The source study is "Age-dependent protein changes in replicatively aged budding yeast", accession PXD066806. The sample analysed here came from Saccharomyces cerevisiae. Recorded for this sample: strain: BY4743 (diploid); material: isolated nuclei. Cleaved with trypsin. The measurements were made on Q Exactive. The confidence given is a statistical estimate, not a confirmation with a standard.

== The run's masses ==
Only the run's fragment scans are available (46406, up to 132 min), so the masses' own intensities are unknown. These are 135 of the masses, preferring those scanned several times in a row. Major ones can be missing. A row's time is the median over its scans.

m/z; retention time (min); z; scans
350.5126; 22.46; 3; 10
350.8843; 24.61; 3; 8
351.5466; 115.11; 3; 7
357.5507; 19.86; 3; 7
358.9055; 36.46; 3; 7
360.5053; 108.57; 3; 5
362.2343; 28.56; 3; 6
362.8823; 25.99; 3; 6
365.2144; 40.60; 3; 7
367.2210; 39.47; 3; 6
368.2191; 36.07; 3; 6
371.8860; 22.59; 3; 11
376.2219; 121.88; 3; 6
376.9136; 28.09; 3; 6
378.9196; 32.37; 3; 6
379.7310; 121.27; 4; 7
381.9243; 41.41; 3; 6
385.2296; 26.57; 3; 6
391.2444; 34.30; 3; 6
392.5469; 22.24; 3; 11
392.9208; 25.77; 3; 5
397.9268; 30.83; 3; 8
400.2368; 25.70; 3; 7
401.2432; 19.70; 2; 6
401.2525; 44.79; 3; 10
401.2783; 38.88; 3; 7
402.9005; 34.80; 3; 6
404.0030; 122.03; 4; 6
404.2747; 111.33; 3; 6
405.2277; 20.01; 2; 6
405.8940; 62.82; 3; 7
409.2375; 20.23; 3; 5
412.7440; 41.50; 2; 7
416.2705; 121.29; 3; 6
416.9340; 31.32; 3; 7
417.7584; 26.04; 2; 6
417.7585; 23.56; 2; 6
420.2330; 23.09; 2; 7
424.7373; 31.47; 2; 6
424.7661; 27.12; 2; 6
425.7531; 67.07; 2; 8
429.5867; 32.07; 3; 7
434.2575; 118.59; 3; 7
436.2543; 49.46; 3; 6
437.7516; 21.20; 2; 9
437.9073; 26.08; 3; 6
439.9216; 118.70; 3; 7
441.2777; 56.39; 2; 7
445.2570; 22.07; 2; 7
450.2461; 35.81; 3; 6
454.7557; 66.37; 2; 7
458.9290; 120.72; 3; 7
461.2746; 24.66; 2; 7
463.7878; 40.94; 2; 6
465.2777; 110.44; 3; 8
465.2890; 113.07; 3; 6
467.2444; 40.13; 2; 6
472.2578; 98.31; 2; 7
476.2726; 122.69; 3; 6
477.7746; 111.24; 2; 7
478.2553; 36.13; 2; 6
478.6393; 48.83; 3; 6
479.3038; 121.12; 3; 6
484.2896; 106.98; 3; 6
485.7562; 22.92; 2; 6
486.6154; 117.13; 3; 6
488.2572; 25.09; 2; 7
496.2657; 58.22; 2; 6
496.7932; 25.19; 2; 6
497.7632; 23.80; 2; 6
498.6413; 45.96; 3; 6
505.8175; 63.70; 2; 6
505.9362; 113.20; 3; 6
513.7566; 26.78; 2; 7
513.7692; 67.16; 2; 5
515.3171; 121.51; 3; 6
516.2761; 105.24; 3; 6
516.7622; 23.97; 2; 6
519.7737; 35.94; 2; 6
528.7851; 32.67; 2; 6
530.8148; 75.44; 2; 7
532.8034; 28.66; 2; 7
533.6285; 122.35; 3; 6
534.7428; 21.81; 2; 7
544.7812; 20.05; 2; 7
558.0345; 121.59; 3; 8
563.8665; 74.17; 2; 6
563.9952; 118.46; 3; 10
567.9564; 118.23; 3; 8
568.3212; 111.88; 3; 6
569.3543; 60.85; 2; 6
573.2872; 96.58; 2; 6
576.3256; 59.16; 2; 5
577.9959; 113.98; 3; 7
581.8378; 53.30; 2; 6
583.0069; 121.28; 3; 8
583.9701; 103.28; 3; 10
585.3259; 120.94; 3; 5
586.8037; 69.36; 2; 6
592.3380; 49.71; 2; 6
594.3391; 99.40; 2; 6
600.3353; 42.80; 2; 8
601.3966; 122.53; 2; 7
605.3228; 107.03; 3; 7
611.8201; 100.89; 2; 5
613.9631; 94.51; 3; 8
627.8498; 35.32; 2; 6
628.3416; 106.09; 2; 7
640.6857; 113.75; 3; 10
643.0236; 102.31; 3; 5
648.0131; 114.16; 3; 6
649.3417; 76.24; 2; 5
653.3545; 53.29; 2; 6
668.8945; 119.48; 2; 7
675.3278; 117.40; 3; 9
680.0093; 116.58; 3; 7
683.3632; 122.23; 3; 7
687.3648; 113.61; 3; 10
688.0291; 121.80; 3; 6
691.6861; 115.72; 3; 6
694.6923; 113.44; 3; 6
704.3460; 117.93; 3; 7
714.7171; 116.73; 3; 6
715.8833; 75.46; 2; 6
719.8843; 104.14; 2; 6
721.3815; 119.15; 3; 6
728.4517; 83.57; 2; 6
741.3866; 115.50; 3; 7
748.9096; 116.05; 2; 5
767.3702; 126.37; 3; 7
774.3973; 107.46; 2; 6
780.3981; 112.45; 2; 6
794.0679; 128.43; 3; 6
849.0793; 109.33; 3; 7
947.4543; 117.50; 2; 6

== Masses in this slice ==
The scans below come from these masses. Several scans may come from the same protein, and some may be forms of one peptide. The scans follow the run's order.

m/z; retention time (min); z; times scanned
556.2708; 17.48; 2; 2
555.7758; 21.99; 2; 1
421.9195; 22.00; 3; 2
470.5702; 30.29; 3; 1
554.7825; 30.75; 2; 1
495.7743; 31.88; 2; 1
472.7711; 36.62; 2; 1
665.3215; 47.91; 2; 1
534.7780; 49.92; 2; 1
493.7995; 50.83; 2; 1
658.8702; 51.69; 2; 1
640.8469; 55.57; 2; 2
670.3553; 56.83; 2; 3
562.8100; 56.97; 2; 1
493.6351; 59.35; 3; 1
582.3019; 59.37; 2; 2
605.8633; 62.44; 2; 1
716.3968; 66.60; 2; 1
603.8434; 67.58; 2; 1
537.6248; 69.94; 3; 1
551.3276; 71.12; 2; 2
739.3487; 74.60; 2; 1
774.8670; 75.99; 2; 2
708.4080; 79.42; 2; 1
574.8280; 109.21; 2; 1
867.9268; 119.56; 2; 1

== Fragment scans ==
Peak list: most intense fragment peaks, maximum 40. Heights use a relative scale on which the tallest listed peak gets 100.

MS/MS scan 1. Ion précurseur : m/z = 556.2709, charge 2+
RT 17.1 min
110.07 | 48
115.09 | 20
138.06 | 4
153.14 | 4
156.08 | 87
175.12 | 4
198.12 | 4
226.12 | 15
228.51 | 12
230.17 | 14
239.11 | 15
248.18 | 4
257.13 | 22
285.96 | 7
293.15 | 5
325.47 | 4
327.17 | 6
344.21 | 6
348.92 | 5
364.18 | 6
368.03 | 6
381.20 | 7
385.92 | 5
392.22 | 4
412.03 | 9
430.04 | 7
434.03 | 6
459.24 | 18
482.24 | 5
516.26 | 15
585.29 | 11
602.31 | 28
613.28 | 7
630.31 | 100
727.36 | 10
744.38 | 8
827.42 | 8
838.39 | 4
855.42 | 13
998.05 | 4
Assignments: immonium H (110.07); y1 (156.08); internal-PQ-CO (198.12); internal-PQ (226.12); tag ion (230.17); y2-H2O (239.11); y2 (257.13); internal-PQT (327.17); b1 (344.21); b2 (459.24); y4 (482.24); b3 (516.26); a4 (602.31); b4-NH3 (613.28); b4 (630.31); b5 (727.36); a6 (827.42); b6-NH3 (838.39); b6 (855.42)
Peptide call: (+229.16)-NDGNPQTH, probability 0.99
Source protein: Aconitate hydratase, mitochondrial (ACO1, P19414)

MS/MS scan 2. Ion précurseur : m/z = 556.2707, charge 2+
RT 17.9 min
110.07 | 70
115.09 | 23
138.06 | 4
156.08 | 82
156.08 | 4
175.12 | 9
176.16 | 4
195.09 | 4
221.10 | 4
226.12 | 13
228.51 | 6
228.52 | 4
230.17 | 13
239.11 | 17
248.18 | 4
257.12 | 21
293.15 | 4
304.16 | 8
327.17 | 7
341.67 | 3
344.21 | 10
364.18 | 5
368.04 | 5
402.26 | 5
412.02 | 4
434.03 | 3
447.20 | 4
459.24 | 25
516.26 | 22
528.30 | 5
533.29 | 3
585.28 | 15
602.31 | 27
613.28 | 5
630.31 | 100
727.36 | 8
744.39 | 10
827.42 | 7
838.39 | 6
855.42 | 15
The same precursor as scan 1. The peaks in common include scan 1's b1, b2, b3, b4, b5, b6, y1 and y2.
Assignments: immonium H (110.07); y1 (156.08); internal-PQ (226.12); tag ion (230.17); y2-H2O (239.11); y2 (257.12); internal-PQT (327.17); b1 (344.21); b2 (459.24); b3 (516.26); a4 (602.31); b4-NH3 (613.28); b4 (630.31); b5 (727.36); a6 (827.42); b6-NH3 (838.39); b6 (855.42)
Peptide call: (+229.16)-NDGNPQTH, probability 0.99
Source protein: Aconitate hydratase, mitochondrial (ACO1, P19414)

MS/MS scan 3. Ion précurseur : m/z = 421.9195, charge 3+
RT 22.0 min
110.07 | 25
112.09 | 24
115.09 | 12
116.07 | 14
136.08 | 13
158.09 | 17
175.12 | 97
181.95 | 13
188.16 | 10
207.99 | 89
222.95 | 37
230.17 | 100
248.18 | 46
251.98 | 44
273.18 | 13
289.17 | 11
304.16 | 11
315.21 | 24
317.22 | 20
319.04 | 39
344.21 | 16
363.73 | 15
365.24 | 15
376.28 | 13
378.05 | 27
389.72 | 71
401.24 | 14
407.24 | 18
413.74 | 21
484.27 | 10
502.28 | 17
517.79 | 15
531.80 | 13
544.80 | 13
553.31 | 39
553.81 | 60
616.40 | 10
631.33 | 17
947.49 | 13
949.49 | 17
Assignments: immonium R-NH3 (112.09); y1-NH3 (158.09); y1 (175.12); tag ion (230.17); y3 2+ (317.22); b1 (344.21); b2 (401.24); b3-H2O (484.27); b3 (502.28); y3-NH3 (616.40); b4 (631.33)
Peptide call: (+229.16)-NGTETK(+229.16)R, probability 0.98
Source protein: Ketol-acid reductoisomerase, mitochondrial (ILV5, P06168)

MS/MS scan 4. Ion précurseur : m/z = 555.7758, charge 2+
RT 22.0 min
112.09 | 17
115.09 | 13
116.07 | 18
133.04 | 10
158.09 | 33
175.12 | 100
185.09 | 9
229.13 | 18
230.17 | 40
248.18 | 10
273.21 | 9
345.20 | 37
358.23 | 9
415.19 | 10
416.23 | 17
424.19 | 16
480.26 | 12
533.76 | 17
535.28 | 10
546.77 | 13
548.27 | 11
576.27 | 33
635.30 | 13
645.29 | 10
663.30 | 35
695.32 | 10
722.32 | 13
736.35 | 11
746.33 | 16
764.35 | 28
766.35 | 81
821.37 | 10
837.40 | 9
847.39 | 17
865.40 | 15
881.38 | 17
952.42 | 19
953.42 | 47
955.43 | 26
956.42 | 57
Assignments: immonium R-NH3 (112.09); immonium C(cam) (133.04); y1-NH3 (158.09); y1 (175.12); y2-NH3 (229.13); tag ion (230.17); b1 (345.20); b2 (416.23); y5 (535.28); parent-H2O 2+ (546.77); a3 (548.27); b3 (576.27); a4 (635.30); b4-H2O (645.29); b4 (663.30); y6 (695.32); a5 (736.35); b5-H2O (746.33); b5 (764.35); y7 (766.35); a6 (837.40); b6-H2O (847.39); b6 (865.40)
Peptide call: (+229.16)-DAC(+57.02)STTAR, probability 0.99
Source protein: Ketol-acid reductoisomerase, mitochondrial (ILV5, P06168)

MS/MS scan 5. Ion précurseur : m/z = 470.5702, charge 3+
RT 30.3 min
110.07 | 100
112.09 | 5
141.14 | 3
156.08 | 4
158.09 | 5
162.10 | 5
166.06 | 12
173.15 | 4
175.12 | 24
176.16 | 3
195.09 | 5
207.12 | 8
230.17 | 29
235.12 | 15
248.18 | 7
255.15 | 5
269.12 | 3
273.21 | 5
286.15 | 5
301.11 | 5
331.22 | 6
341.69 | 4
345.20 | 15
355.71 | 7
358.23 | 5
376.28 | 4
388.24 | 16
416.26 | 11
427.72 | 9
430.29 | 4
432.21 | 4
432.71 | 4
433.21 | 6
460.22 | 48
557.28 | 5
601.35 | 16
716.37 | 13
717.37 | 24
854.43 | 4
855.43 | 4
Assignments: immonium H (110.07); immonium R-NH3 (112.09); y1-NH3 (158.09); y1 (175.12); internal-HG (195.09); internal-PH-CO (207.12); tag ion (230.17); internal-PH (235.12); y2-NH3 (286.15); internal-GQD (301.11); b1 (345.20); y3 (416.26); b2 (460.22); b3 (557.28); y6 (716.37)
Peptide call: (+229.16)-DDPHGQDIQR, probability 0.99
Source protein: Aconitate hydratase, mitochondrial (ACO1, P19414)

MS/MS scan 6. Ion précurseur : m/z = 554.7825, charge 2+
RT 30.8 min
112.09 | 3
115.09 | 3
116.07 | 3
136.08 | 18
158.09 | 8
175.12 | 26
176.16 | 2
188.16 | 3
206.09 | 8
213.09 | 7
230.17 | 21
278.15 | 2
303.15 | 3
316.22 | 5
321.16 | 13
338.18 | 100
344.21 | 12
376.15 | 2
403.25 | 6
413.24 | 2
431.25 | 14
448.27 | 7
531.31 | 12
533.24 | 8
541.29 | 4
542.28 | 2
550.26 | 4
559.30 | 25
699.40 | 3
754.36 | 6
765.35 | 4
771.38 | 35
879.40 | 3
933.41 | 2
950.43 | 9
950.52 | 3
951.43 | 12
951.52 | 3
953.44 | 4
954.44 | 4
Assignments: immonium R-NH3 (112.09); immonium Y (136.08); y1-NH3 (158.09); y1 (175.12); internal-PD (213.09); tag ion (230.17); a1 (316.22); y2-NH3 (321.16); y2 (338.18); b1 (344.21); internal-PDY (376.15); a2 (403.25); b2-H2O (413.24); b2 (431.25); a3 (531.31); y4-NH3 (533.24); b3-H2O (541.29); b3-NH3 (542.28); y4 (550.26); b3 (559.30); b5-NH3 (754.36); y6 (765.35); b5 (771.38)
Peptide call: (+229.16)-NSQPDYR, probability 0.98
Source protein: Ketol-acid reductoisomerase, mitochondrial (ILV5, P06168)

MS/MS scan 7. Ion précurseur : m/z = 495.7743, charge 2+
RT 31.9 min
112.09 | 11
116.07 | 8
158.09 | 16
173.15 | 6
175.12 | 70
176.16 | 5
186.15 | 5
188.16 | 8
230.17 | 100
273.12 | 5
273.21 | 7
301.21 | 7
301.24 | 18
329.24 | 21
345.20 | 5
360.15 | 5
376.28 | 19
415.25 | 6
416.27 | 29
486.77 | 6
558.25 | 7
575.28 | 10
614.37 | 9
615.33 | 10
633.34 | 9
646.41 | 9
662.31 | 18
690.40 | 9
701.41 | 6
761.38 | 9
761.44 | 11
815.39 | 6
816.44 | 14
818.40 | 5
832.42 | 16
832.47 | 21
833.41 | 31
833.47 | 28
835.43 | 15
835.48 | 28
Assignments: immonium R-NH3 (112.09); y1-NH3 (158.09); y1 (175.12); tag ion (230.17); y2-NH3 (273.12); a1 (301.24); b1 (329.24); y3-NH3 (360.15); b2 (416.27); parent-H2O 2+ (486.77); y5-NH3 (558.25); y5 (575.28); b4 (614.37); y6 (662.31); b5 (701.41); b6 (816.44)
Peptide call: (+229.16)-VSPTSDR, probability 0.95
Source protein: Aconitate hydratase, mitochondrial (ACO1, P19414)

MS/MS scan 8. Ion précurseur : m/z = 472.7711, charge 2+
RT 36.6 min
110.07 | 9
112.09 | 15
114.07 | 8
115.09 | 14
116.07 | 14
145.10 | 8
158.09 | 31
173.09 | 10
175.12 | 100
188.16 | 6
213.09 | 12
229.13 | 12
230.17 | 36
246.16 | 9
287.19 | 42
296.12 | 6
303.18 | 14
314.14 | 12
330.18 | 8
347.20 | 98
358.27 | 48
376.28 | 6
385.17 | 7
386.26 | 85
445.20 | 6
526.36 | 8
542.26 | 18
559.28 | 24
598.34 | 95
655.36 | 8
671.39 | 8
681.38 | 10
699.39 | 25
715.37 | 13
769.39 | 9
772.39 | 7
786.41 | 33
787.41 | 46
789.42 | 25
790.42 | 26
Assignments: immonium R-NH3 (112.09); internal-TA-CO (145.10); y1-NH3 (158.09); internal-TA (173.09); y1 (175.12); internal-PD (213.09); y2-NH3 (229.13); tag ion (230.17); y2 (246.16); b1 (287.19); internal-PDT-H2O (296.12); internal-PDT (314.14); y3-NH3 (330.18); y3 (347.20); a2 (358.27); internal-PDTA (385.17); b2 (386.26); y4-NH3 (445.20); y5-NH3 (542.26); y5 (559.28); b4 (598.34); a5 (671.39); b5-H2O (681.38); b5 (699.39)
Peptide call: (+229.16)-GVPDTAR, probability 0.99
Source protein: Aconitate hydratase, mitochondrial (ACO1, P19414)

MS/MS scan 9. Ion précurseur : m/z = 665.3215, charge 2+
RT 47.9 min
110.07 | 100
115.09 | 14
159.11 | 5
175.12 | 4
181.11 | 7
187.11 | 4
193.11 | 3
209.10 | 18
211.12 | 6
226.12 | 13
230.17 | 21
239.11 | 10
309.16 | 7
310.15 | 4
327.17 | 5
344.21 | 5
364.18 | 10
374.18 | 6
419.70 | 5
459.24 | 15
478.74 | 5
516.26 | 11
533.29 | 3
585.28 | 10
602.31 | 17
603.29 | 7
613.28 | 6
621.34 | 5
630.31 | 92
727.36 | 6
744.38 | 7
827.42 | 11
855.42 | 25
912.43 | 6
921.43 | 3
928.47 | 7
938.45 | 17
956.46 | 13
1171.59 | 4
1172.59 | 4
Against scan 1, this peptide measures about 218.10 Da heavier. The peaks in common include that scan's b1, b2, b3, b4, b5 and b6. Shifted by that mass: that scan's y1 to 374.18 (y3 here).
Assignments: immonium H (110.07); internal-HA-CO (181.11); internal-HA (209.10); internal-TH-CO (211.12); internal-PQ (226.12); tag ion (230.17); internal-TH (239.11); internal-PQT-H2O (309.16); internal-THA (310.15); internal-PQT (327.17); b1 (344.21); y3 (374.18); b2 (459.24); b3 (516.26); y5-H2O (585.28); a4 (602.31); y5 (603.29); b4-NH3 (613.28); b4 (630.31); b5 (727.36); a6 (827.42); b6 (855.42); a7 (928.47); b7-H2O (938.45); b7 (956.46)
Peptide call: (+229.16)-NDGNPQTHAF, probability 0.99
Source protein: Aconitate hydratase, mitochondrial (ACO1, P19414)

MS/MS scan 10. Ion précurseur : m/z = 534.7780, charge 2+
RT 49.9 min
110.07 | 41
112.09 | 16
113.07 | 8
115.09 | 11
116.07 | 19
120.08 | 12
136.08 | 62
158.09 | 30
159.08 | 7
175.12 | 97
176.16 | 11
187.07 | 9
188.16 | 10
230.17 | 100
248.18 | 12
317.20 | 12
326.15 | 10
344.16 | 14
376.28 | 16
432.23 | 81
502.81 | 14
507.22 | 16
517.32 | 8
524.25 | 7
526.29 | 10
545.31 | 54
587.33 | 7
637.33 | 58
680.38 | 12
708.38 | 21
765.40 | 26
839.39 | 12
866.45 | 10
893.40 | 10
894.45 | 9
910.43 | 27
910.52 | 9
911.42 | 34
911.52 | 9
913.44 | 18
Assignments: immonium R-NH3 (112.09); immonium Y (136.08); y1-NH3 (158.09); internal-GE-CO (159.08); y1 (175.12); internal-GE (187.07); tag ion (230.17); b1 (317.20); y3-NH3 (344.16); b2 (432.23); y4-NH3 (507.22); a3 (517.32); y4 (524.25); b3 (545.31); y5 (637.33); a4 (680.38); b4 (708.38); b5 (765.40)
Peptide call: (+229.16)-SDLYGER, probability 0.99
Source protein: Ketol-acid reductoisomerase, mitochondrial (ILV5, P06168)

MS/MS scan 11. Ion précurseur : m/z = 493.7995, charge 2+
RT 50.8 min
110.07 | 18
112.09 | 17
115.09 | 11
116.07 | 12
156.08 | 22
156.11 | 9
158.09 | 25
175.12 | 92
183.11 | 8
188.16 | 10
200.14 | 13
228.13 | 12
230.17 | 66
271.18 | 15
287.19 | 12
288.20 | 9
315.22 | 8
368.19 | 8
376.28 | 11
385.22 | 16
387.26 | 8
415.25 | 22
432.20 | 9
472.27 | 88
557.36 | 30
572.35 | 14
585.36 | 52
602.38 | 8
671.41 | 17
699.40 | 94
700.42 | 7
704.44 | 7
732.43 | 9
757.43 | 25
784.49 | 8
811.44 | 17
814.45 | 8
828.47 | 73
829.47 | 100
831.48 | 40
Assignments: immonium R-NH3 (112.09); y1-NH3 (158.09); y1 (175.12); internal-LN-CO (200.14); internal-LN (228.13); tag ion (230.17); y2-NH3 (271.18); b1 (287.19); y2 (288.20); y3-NH3 (385.22); a2 (387.26); b2 (415.25); b3 (472.27); a4 (557.36); y5 (572.35); b4 (585.36); a5 (671.41); b5 (699.40)
Peptide call: (+229.16)-GQGLNLR, probability 0.99
Source protein: Ketol-acid reductoisomerase, mitochondrial (ILV5, P06168)

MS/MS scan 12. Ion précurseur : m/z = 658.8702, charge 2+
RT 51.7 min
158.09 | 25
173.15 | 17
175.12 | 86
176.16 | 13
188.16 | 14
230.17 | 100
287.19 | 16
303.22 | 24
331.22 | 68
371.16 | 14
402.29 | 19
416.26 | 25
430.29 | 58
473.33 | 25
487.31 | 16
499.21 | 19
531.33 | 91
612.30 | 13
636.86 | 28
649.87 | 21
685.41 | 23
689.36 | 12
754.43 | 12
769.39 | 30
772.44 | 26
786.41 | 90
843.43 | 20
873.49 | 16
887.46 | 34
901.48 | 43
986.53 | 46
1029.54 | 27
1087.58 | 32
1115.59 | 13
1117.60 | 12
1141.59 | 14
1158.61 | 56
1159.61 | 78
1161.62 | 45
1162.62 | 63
Assignments: y1-NH3 (158.09); y1 (175.12); tag ion (230.17); a1 (303.22); b1 (331.22); internal-PGSE (371.16); a2 (402.29); y3 (416.26); b2 (430.29); internal-PGSEQ (499.21); b3 (531.33); internal-PGSEQI (612.30); parent-H2O 2+ (649.87); b5 (685.41); y6 (689.36); b6-H2O (754.43); y7-NH3 (769.39); b6 (772.44); y7 (786.41); a7 (873.49); y8 (887.46); b7 (901.48); y9 (986.53); b8 (1029.54)
Peptide call: (+229.16)-TVTPGSEQIR, probability 0.99
Source protein: Aconitate hydratase, mitochondrial (ACO1, P19414)

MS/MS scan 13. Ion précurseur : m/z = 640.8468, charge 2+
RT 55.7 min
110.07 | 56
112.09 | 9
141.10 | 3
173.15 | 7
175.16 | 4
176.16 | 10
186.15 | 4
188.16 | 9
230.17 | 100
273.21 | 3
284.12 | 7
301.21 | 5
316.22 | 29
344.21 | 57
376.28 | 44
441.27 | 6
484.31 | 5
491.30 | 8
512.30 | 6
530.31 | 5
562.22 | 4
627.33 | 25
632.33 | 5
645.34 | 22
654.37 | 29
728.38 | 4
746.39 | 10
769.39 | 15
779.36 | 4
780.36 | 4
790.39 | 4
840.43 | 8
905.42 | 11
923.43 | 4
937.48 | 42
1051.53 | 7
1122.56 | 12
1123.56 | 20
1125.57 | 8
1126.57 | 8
Assignments: tag ion (230.17); internal-PAD (284.12); a1 (316.22); b1 (344.21); y1 (376.28); b2 (441.27); a3 (484.31); y2 (491.30); b3 (512.30); internal-PADYD (562.22); b4 (627.33); parent-NH3 2+ (632.33); y3 (654.37); y4 (769.39); b5 (790.39); y5 (840.43); b6 (905.42); y6 (937.48)
Peptide call: (+229.16)-NPADYDK(+229.16), probability 0.99
Source protein: Aconitate hydratase, mitochondrial (ACO1, P19414)

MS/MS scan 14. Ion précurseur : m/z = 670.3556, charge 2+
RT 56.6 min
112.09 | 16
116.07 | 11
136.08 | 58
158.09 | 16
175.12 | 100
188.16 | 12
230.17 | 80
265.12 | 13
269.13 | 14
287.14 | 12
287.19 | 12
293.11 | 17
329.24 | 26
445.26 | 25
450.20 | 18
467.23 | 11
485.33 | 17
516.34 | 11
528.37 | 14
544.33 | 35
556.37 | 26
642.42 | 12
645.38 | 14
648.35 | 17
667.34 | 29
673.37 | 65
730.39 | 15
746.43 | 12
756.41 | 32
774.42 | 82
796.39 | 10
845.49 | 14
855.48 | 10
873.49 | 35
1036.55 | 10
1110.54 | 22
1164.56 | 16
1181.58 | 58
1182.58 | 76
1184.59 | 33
Assignments: immonium R-NH3 (112.09); immonium Y (136.08); y1-NH3 (158.09); y1 (175.12); tag ion (230.17); internal-YE-CO (265.12); y2-NH3 (287.14); b1 (287.19); internal-YE (293.11); b3 (445.26); y3-NH3 (450.20); y3 (467.23); a4 (516.34); b4 (544.33); a5 (645.38); y5 (667.34); b5 (673.37); a6 (746.43); b6-H2O (756.41); b6 (774.42); y6 (796.39); a7 (845.49); b7-H2O (855.48); b7 (873.49); b8 (1036.55)
Peptide call: (+229.16)-GGTVETVYER, probability 0.99
Source protein: Ketol-acid reductoisomerase, mitochondrial (ILV5, P06168)

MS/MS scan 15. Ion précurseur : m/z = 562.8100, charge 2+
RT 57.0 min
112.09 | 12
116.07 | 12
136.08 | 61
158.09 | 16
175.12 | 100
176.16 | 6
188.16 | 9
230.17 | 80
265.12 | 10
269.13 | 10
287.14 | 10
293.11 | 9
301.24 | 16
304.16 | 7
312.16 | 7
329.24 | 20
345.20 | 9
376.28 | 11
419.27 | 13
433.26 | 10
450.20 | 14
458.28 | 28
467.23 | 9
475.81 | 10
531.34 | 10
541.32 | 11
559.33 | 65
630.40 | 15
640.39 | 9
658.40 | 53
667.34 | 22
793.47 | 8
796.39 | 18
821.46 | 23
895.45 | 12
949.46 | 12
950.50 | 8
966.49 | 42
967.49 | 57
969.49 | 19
Against scan 14, this peptide measures about 215.09 Da lighter. Recurring here: scan 14's y1, y3, y5 and y6. Shifted by that mass: scan 14's b4 to 329.24 (b1 here), b5 to 458.28 (b2 here), b6 to 559.33 (b3 here), b7 to 658.40 (b4 here), b8 to 821.46 (b5 here).
Assignments: immonium R-NH3 (112.09); immonium Y (136.08); y1-NH3 (158.09); y1 (175.12); tag ion (230.17); internal-YE-CO (265.12); y2-NH3 (287.14); internal-YE (293.11); a1 (301.24); y2 (304.16); b1 (329.24); y3-NH3 (450.20); b2 (458.28); y3 (467.23); a3 (531.34); b3-H2O (541.32); b3 (559.33); a4 (630.40); b4-H2O (640.39); b4 (658.40); y5 (667.34); a5 (793.47); y6 (796.39); b5 (821.46); b6 (950.50)
Peptide call: (+229.16)-VETVYER, probability 0.99
Source protein: Ketol-acid reductoisomerase, mitochondrial (ILV5, P06168)

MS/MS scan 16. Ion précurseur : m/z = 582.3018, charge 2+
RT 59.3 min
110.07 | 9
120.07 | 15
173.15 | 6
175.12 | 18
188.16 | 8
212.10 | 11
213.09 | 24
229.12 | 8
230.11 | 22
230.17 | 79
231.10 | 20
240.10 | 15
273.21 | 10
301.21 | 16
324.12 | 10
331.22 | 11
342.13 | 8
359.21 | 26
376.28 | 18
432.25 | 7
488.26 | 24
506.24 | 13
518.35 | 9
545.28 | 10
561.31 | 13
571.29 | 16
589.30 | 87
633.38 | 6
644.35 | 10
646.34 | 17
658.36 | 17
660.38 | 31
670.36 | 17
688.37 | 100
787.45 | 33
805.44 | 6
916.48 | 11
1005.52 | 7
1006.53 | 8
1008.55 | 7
Assignments: y1 (175.12); tag ion (230.17); a1 (273.21); b1 (301.21); y4 (506.24); b4 (658.36)
Peptide call: (+229.16)-AIEDEMAR, probability 0.90
Source protein: Ribosome-interacting GTPase 1 (RBG1, P39729)

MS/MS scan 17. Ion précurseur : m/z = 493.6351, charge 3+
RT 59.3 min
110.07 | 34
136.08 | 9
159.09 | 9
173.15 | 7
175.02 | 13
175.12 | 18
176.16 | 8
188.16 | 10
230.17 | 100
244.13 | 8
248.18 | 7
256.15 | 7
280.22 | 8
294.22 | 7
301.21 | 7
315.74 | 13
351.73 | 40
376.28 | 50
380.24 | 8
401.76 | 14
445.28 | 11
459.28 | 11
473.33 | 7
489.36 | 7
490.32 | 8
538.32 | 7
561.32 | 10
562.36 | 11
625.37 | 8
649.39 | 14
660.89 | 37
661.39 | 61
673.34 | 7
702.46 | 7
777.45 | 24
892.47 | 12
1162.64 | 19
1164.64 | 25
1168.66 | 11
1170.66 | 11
Assignments: immonium W (159.09); tag ion (230.17); b1 2+ (294.22); b2 2+ (351.73); y1 (376.28); b3 2+ (380.24); b5 2+ (459.28); y2 (562.36); y3 (649.39); b2 (702.46); y5 (777.45); y6 (892.47)
Peptide call: (+229.16)-K(+229.16)DGASWK(+229.16), probability 0.99
Source protein: Ketol-acid reductoisomerase, mitochondrial (ILV5, P06168)

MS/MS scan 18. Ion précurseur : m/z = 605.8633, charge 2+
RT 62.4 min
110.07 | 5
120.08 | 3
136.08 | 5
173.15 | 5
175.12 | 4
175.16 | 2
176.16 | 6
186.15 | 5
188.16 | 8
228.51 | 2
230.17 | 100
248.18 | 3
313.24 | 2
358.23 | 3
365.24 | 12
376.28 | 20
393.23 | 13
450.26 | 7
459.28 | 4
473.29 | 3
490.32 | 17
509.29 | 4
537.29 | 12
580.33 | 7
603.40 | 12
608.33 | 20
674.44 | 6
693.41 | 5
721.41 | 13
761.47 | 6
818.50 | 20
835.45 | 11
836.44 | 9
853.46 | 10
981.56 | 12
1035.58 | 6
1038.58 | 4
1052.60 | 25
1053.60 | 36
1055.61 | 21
Assignments: immonium Y (136.08); tag ion (230.17); a1 (365.24); y1 (376.28); b1 (393.23); b2 (450.26); y2-NH3 (473.29); y2 (490.32); a3 (509.29); b3 (537.29); a4 (580.33); y3 (603.40); b4 (608.33); y4 (674.44); a5 (693.41); b5 (721.41); y5 (761.47); y6 (818.50); b6 (835.45)
Peptide call: (+229.16)-YGSALNK(+229.16), probability 0.99
Source protein: Aconitate hydratase, mitochondrial (ACO1, P19414)

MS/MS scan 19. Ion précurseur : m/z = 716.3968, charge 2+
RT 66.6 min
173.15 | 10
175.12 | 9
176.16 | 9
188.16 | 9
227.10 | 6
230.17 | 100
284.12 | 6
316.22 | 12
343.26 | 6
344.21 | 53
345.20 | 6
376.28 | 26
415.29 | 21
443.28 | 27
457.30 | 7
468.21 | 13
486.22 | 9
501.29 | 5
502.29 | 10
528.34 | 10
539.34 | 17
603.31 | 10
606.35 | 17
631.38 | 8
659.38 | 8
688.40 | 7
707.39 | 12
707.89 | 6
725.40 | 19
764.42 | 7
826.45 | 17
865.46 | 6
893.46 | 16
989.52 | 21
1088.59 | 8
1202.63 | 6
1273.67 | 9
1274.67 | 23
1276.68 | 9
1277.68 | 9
Assignments: tag ion (230.17); a1 (316.22); b1 (344.21); y1 (376.28); a2 (415.29); b2 (443.28); y2 (539.34); b3 (606.35); b4 (707.39); parent-NH3 2+ (707.89); y4 (725.40); b5 (764.42); y5 (826.45); a6 (865.46); b6 (893.46); y6 (989.52); y7 (1088.59)
Peptide call: (+229.16)-NVYTGEYK(+229.16), probability 0.99
Source protein: Aconitate hydratase, mitochondrial (ACO1, P19414)

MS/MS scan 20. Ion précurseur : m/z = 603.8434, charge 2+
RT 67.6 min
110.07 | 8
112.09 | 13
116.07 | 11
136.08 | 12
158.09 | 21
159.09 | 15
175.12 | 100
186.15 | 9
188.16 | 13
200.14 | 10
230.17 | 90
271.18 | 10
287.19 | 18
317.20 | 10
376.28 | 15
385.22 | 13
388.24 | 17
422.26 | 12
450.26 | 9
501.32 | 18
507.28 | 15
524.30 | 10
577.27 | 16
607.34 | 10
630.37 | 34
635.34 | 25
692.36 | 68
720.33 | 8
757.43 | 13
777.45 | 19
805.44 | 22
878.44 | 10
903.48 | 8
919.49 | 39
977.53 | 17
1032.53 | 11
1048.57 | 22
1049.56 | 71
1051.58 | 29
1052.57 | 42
Compared with scan 11, this peptide measures about 220.09 Da heavier. Recurring here: that scan's b1 and y1. Shifted by that mass: that scan's b2 to 635.34 (b4 here), b3 to 692.36 (b5 here), b4 to 805.44 (b6 here), b5 to 919.49 (b7 here).
Assignments: immonium R-NH3 (112.09); immonium Y (136.08); y1-NH3 (158.09); y1 (175.12); tag ion (230.17); y2-NH3 (271.18); b1 (287.19); y3-NH3 (385.22); a2 (422.26); b2 (450.26); b3 (507.28); a4 (607.34); b4 (635.34); b5 (692.36); y7 (757.43); a6 (777.45); b6 (805.44); y8-NH3 (903.48); b7 (919.49)
Peptide call: (+229.16)-GYGQGLNLR, probability 0.99
Source protein: Ketol-acid reductoisomerase, mitochondrial (ILV5, P06168)

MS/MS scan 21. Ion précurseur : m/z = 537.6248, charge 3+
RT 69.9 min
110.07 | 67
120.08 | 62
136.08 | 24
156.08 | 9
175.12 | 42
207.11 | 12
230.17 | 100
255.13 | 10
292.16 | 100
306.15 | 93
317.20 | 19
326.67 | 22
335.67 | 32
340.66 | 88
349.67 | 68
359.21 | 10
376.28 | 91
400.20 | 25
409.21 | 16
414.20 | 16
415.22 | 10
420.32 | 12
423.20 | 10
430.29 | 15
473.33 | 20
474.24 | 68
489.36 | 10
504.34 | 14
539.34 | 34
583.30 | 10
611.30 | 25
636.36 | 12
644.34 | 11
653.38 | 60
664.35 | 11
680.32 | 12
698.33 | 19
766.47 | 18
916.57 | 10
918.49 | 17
Assignments: immonium H (110.07); immonium F (120.08); immonium Y (136.08); tag ion (230.17); b3 2+ (306.15); b4-H2O 2+ (340.66); b4 2+ (349.67); b1 (359.21); y1 (376.28); b5-H2O 2+ (414.20); b5 2+ (423.20); b2 (474.24); y2 (539.34); a3 (583.30); b3 (611.30); y3-NH3 (636.36); y3 (653.38); b4-H2O (680.32); b4 (698.33); y4 (766.47)
Peptide call: (+229.16)-EDHSFINYK(+229.16), probability 0.99
Source protein: Aconitate hydratase, mitochondrial (ACO1, P19414)

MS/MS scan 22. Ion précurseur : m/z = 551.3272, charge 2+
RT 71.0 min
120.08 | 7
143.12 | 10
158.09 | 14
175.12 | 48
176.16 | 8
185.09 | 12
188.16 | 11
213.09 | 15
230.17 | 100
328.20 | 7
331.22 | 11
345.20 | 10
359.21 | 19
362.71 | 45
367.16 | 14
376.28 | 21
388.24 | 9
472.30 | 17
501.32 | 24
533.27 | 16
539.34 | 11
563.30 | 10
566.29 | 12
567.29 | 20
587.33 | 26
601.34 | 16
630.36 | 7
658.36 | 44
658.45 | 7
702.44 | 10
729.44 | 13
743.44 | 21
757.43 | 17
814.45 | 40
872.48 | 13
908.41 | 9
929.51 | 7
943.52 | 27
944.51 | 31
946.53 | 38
Assignments: y1-NH3 (158.09); y1 (175.12); tag ion (230.17); y3-NH3 (328.20); a1 (331.22); b1 (359.21); b2 (472.30); y5 (501.32); b3 (601.34); y6 (630.36); b4 (658.36); a5 (729.44); y7 (743.44); b5 (757.43); b6 (814.45)
Peptide call: (+229.16)-ELEGVGIR, probability 0.99
Source protein: Ribosome-interacting GTPase 1 (RBG1, P39729)

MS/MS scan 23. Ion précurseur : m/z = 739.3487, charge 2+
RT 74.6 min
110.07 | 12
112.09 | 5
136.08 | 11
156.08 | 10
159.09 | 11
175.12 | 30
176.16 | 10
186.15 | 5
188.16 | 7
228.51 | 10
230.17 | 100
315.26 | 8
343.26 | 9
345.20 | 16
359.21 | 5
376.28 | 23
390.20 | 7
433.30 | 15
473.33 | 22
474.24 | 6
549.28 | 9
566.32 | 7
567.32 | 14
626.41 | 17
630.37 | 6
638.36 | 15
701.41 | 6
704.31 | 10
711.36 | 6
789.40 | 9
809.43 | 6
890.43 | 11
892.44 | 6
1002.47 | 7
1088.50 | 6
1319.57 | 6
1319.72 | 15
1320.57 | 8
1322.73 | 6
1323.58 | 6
Assignments: immonium R-NH3 (112.09); immonium W (159.09); y1 (175.12); tag ion (230.17); b1 (390.20); b4 (704.31); b7 (1002.47); y9 (1088.50)
Peptide call: (+229.16)-C(+57.02)GPC(+57.02)IGQWDR, probability 0.70
Source protein: Aconitate hydratase, mitochondrial (ACO1, P19414), if the peptide is right

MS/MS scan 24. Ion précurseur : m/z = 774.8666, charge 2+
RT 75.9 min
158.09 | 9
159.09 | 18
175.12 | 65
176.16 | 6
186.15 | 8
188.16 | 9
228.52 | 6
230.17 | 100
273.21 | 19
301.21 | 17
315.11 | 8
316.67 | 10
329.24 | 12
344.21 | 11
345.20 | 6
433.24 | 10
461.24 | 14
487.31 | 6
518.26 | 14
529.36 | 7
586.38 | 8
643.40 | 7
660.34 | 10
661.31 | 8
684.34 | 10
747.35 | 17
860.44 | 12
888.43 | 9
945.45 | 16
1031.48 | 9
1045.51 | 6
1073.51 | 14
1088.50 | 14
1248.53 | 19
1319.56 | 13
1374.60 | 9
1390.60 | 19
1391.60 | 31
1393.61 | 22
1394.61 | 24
Assignments: y1-NH3 (158.09); immonium W (159.09); y1 (175.12); tag ion (230.17); a1 (273.21); b1 (301.21); internal-C(+57.02)GP (315.11); a2 (433.24); b2 (461.24); b3 (518.26); y5 (661.31); a6 (860.44); b6 (888.43); b7 (945.45); y8 (1031.48); a8 (1045.51); b8 (1073.51); y9 (1088.50); y10 (1248.53)
Peptide call: (+229.16)-AC(+57.02)GPC(+57.02)IGQWDR, probability 0.99
Source protein: Aconitate hydratase, mitochondrial (ACO1, P19414)

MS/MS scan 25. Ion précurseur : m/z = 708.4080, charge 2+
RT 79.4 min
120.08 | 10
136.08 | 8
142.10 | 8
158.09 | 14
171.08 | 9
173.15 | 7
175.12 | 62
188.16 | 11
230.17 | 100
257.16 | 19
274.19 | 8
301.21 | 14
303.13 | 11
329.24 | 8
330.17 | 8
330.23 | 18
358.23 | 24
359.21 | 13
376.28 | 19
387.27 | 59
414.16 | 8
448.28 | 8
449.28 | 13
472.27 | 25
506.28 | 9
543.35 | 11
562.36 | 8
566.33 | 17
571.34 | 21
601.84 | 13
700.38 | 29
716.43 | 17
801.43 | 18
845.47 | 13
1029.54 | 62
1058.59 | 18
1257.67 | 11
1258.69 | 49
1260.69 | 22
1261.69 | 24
Assignments: y1-NH3 (158.09); y1 (175.12); tag ion (230.17); y2-NH3 (257.16); y2 (274.19); internal-VET (330.17); a1 (330.23); b1 (358.23); y3 (387.27); b2 (472.27); a3 (543.35); b3 (571.34); b4 (700.38); y6 (716.43); b5 (801.43); y7 (845.47); b7 (1029.54); y9 (1058.59)
Peptide call: (+229.16)-QNVETLDIVR, probability 0.99
Source protein: Aconitate hydratase, mitochondrial (ACO1, P19414)

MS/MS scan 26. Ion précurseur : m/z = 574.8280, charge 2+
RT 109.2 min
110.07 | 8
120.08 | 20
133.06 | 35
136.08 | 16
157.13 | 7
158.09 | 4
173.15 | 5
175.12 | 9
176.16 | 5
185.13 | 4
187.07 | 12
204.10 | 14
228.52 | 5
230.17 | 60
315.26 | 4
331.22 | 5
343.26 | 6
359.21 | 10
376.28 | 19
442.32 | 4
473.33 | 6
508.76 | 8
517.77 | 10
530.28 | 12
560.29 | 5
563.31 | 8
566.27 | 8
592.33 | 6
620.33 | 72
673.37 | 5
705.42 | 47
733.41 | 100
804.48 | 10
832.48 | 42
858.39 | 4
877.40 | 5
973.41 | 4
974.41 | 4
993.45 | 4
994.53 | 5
Assignments: immonium F (120.08); y1 (133.06); internal-LA-CO (157.13); internal-LA (185.13); y2-NH3 (187.07); y2 (204.10); tag ion (230.17); a1 (331.22); b1 (359.21); b3 (563.31); a4 (592.33); b4 (620.33); a5 (705.42); b5 (733.41); a6 (804.48); b6 (832.48)
Peptide call: (+229.16)-EFGGIVLAN, probability 0.99
Source protein: Aconitate hydratase, mitochondrial (ACO1, P19414)

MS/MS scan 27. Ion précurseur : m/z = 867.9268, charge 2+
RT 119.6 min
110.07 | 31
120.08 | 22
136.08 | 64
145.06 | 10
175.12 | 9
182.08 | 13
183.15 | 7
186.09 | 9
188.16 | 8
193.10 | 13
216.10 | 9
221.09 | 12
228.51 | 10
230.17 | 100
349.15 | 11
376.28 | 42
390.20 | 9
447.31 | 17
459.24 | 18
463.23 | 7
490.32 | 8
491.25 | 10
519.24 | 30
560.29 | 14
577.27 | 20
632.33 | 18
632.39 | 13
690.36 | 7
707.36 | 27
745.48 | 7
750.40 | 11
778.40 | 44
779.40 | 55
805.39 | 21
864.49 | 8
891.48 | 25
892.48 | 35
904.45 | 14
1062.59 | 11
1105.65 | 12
Assignments: immonium F (120.08); immonium Y (136.08); y1 (182.08); y2-H2O (221.09); tag ion (230.17); y3-H2O (349.15); b2 (459.24); b3 (560.29); b4 (707.36); a5 (750.40); b5 (778.40); b6 (891.48)
Peptide call: (+229.16)-NDTFALIGYGSQGY, probability 0.85
Source protein: Ketol-acid reductoisomerase, mitochondrial (ILV5, P06168)

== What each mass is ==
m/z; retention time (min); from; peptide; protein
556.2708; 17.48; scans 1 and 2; (+229.16)-NDGNPQTH; ACO1
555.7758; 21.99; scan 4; (+229.16)-DAC(+57.02)STTAR; ILV5
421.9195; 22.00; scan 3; (+229.16)-NGTETK(+229.16)R; ILV5
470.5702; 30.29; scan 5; (+229.16)-DDPHGQDIQR; ACO1
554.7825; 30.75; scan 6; (+229.16)-NSQPDYR; ILV5
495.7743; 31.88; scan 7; (+229.16)-VSPTSDR; ACO1
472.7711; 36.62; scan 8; (+229.16)-GVPDTAR; ACO1
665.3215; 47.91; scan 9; (+229.16)-NDGNPQTHAF; ACO1
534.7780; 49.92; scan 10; (+229.16)-SDLYGER; ILV5
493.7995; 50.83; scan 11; (+229.16)-GQGLNLR; ILV5
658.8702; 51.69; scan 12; (+229.16)-TVTPGSEQIR; ACO1
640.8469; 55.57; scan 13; (+229.16)-NPADYDK(+229.16); ACO1
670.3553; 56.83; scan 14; (+229.16)-GGTVETVYER; ILV5
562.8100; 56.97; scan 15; (+229.16)-VETVYER; ILV5
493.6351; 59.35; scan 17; (+229.16)-K(+229.16)DGASWK(+229.16); ILV5
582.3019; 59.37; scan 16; (+229.16)-AIEDEMAR; RBG1
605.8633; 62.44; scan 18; (+229.16)-YGSALNK(+229.16); ACO1
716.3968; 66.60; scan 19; (+229.16)-NVYTGEYK(+229.16); ACO1
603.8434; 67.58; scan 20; (+229.16)-GYGQGLNLR; ILV5
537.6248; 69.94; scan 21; (+229.16)-EDHSFINYK(+229.16); ACO1
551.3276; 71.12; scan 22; (+229.16)-ELEGVGIR; RBG1
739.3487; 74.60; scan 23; (+229.16)-C(+57.02)GPC(+57.02)IGQWDR (uncertain); ACO1, if the peptide is right
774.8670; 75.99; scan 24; (+229.16)-AC(+57.02)GPC(+57.02)IGQWDR; ACO1
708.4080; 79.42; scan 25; (+229.16)-QNVETLDIVR; ACO1
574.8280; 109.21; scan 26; (+229.16)-EFGGIVLAN; ACO1
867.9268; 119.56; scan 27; (+229.16)-NDTFALIGYGSQGY; ILV5

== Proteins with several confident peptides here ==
- Scans 1, 2, 5, 7, 8, 9, 12, 13, 18, 19, 21, 24, 25 and 26: 13 peptides of Aconitate hydratase, mitochondrial (ACO1, P19414). These scans cover residues 34-52, 71-80, 412-421, 435-454, 477-486, 555-561, 631-645, 708-714 and 765-771 of its 778 residues. Scan 23 may belong here too.
- Scans 3, 4, 6, 10, 11, 14, 15, 17, 20 and 27: 10 peptides of Ketol-acid reductoisomerase, mitochondrial (ILV5, P06168). These scans cover residues 54-63, 77-97, 109-115, 254-260, 314-321, 348-354 and 359-365 of its 395 residues.
- Scans 16 and 22: 2 peptides of Ribosome-interacting GTPase 1 (RBG1, P39729). These scans cover residues 10-17 and 165-172 of its 369 residues.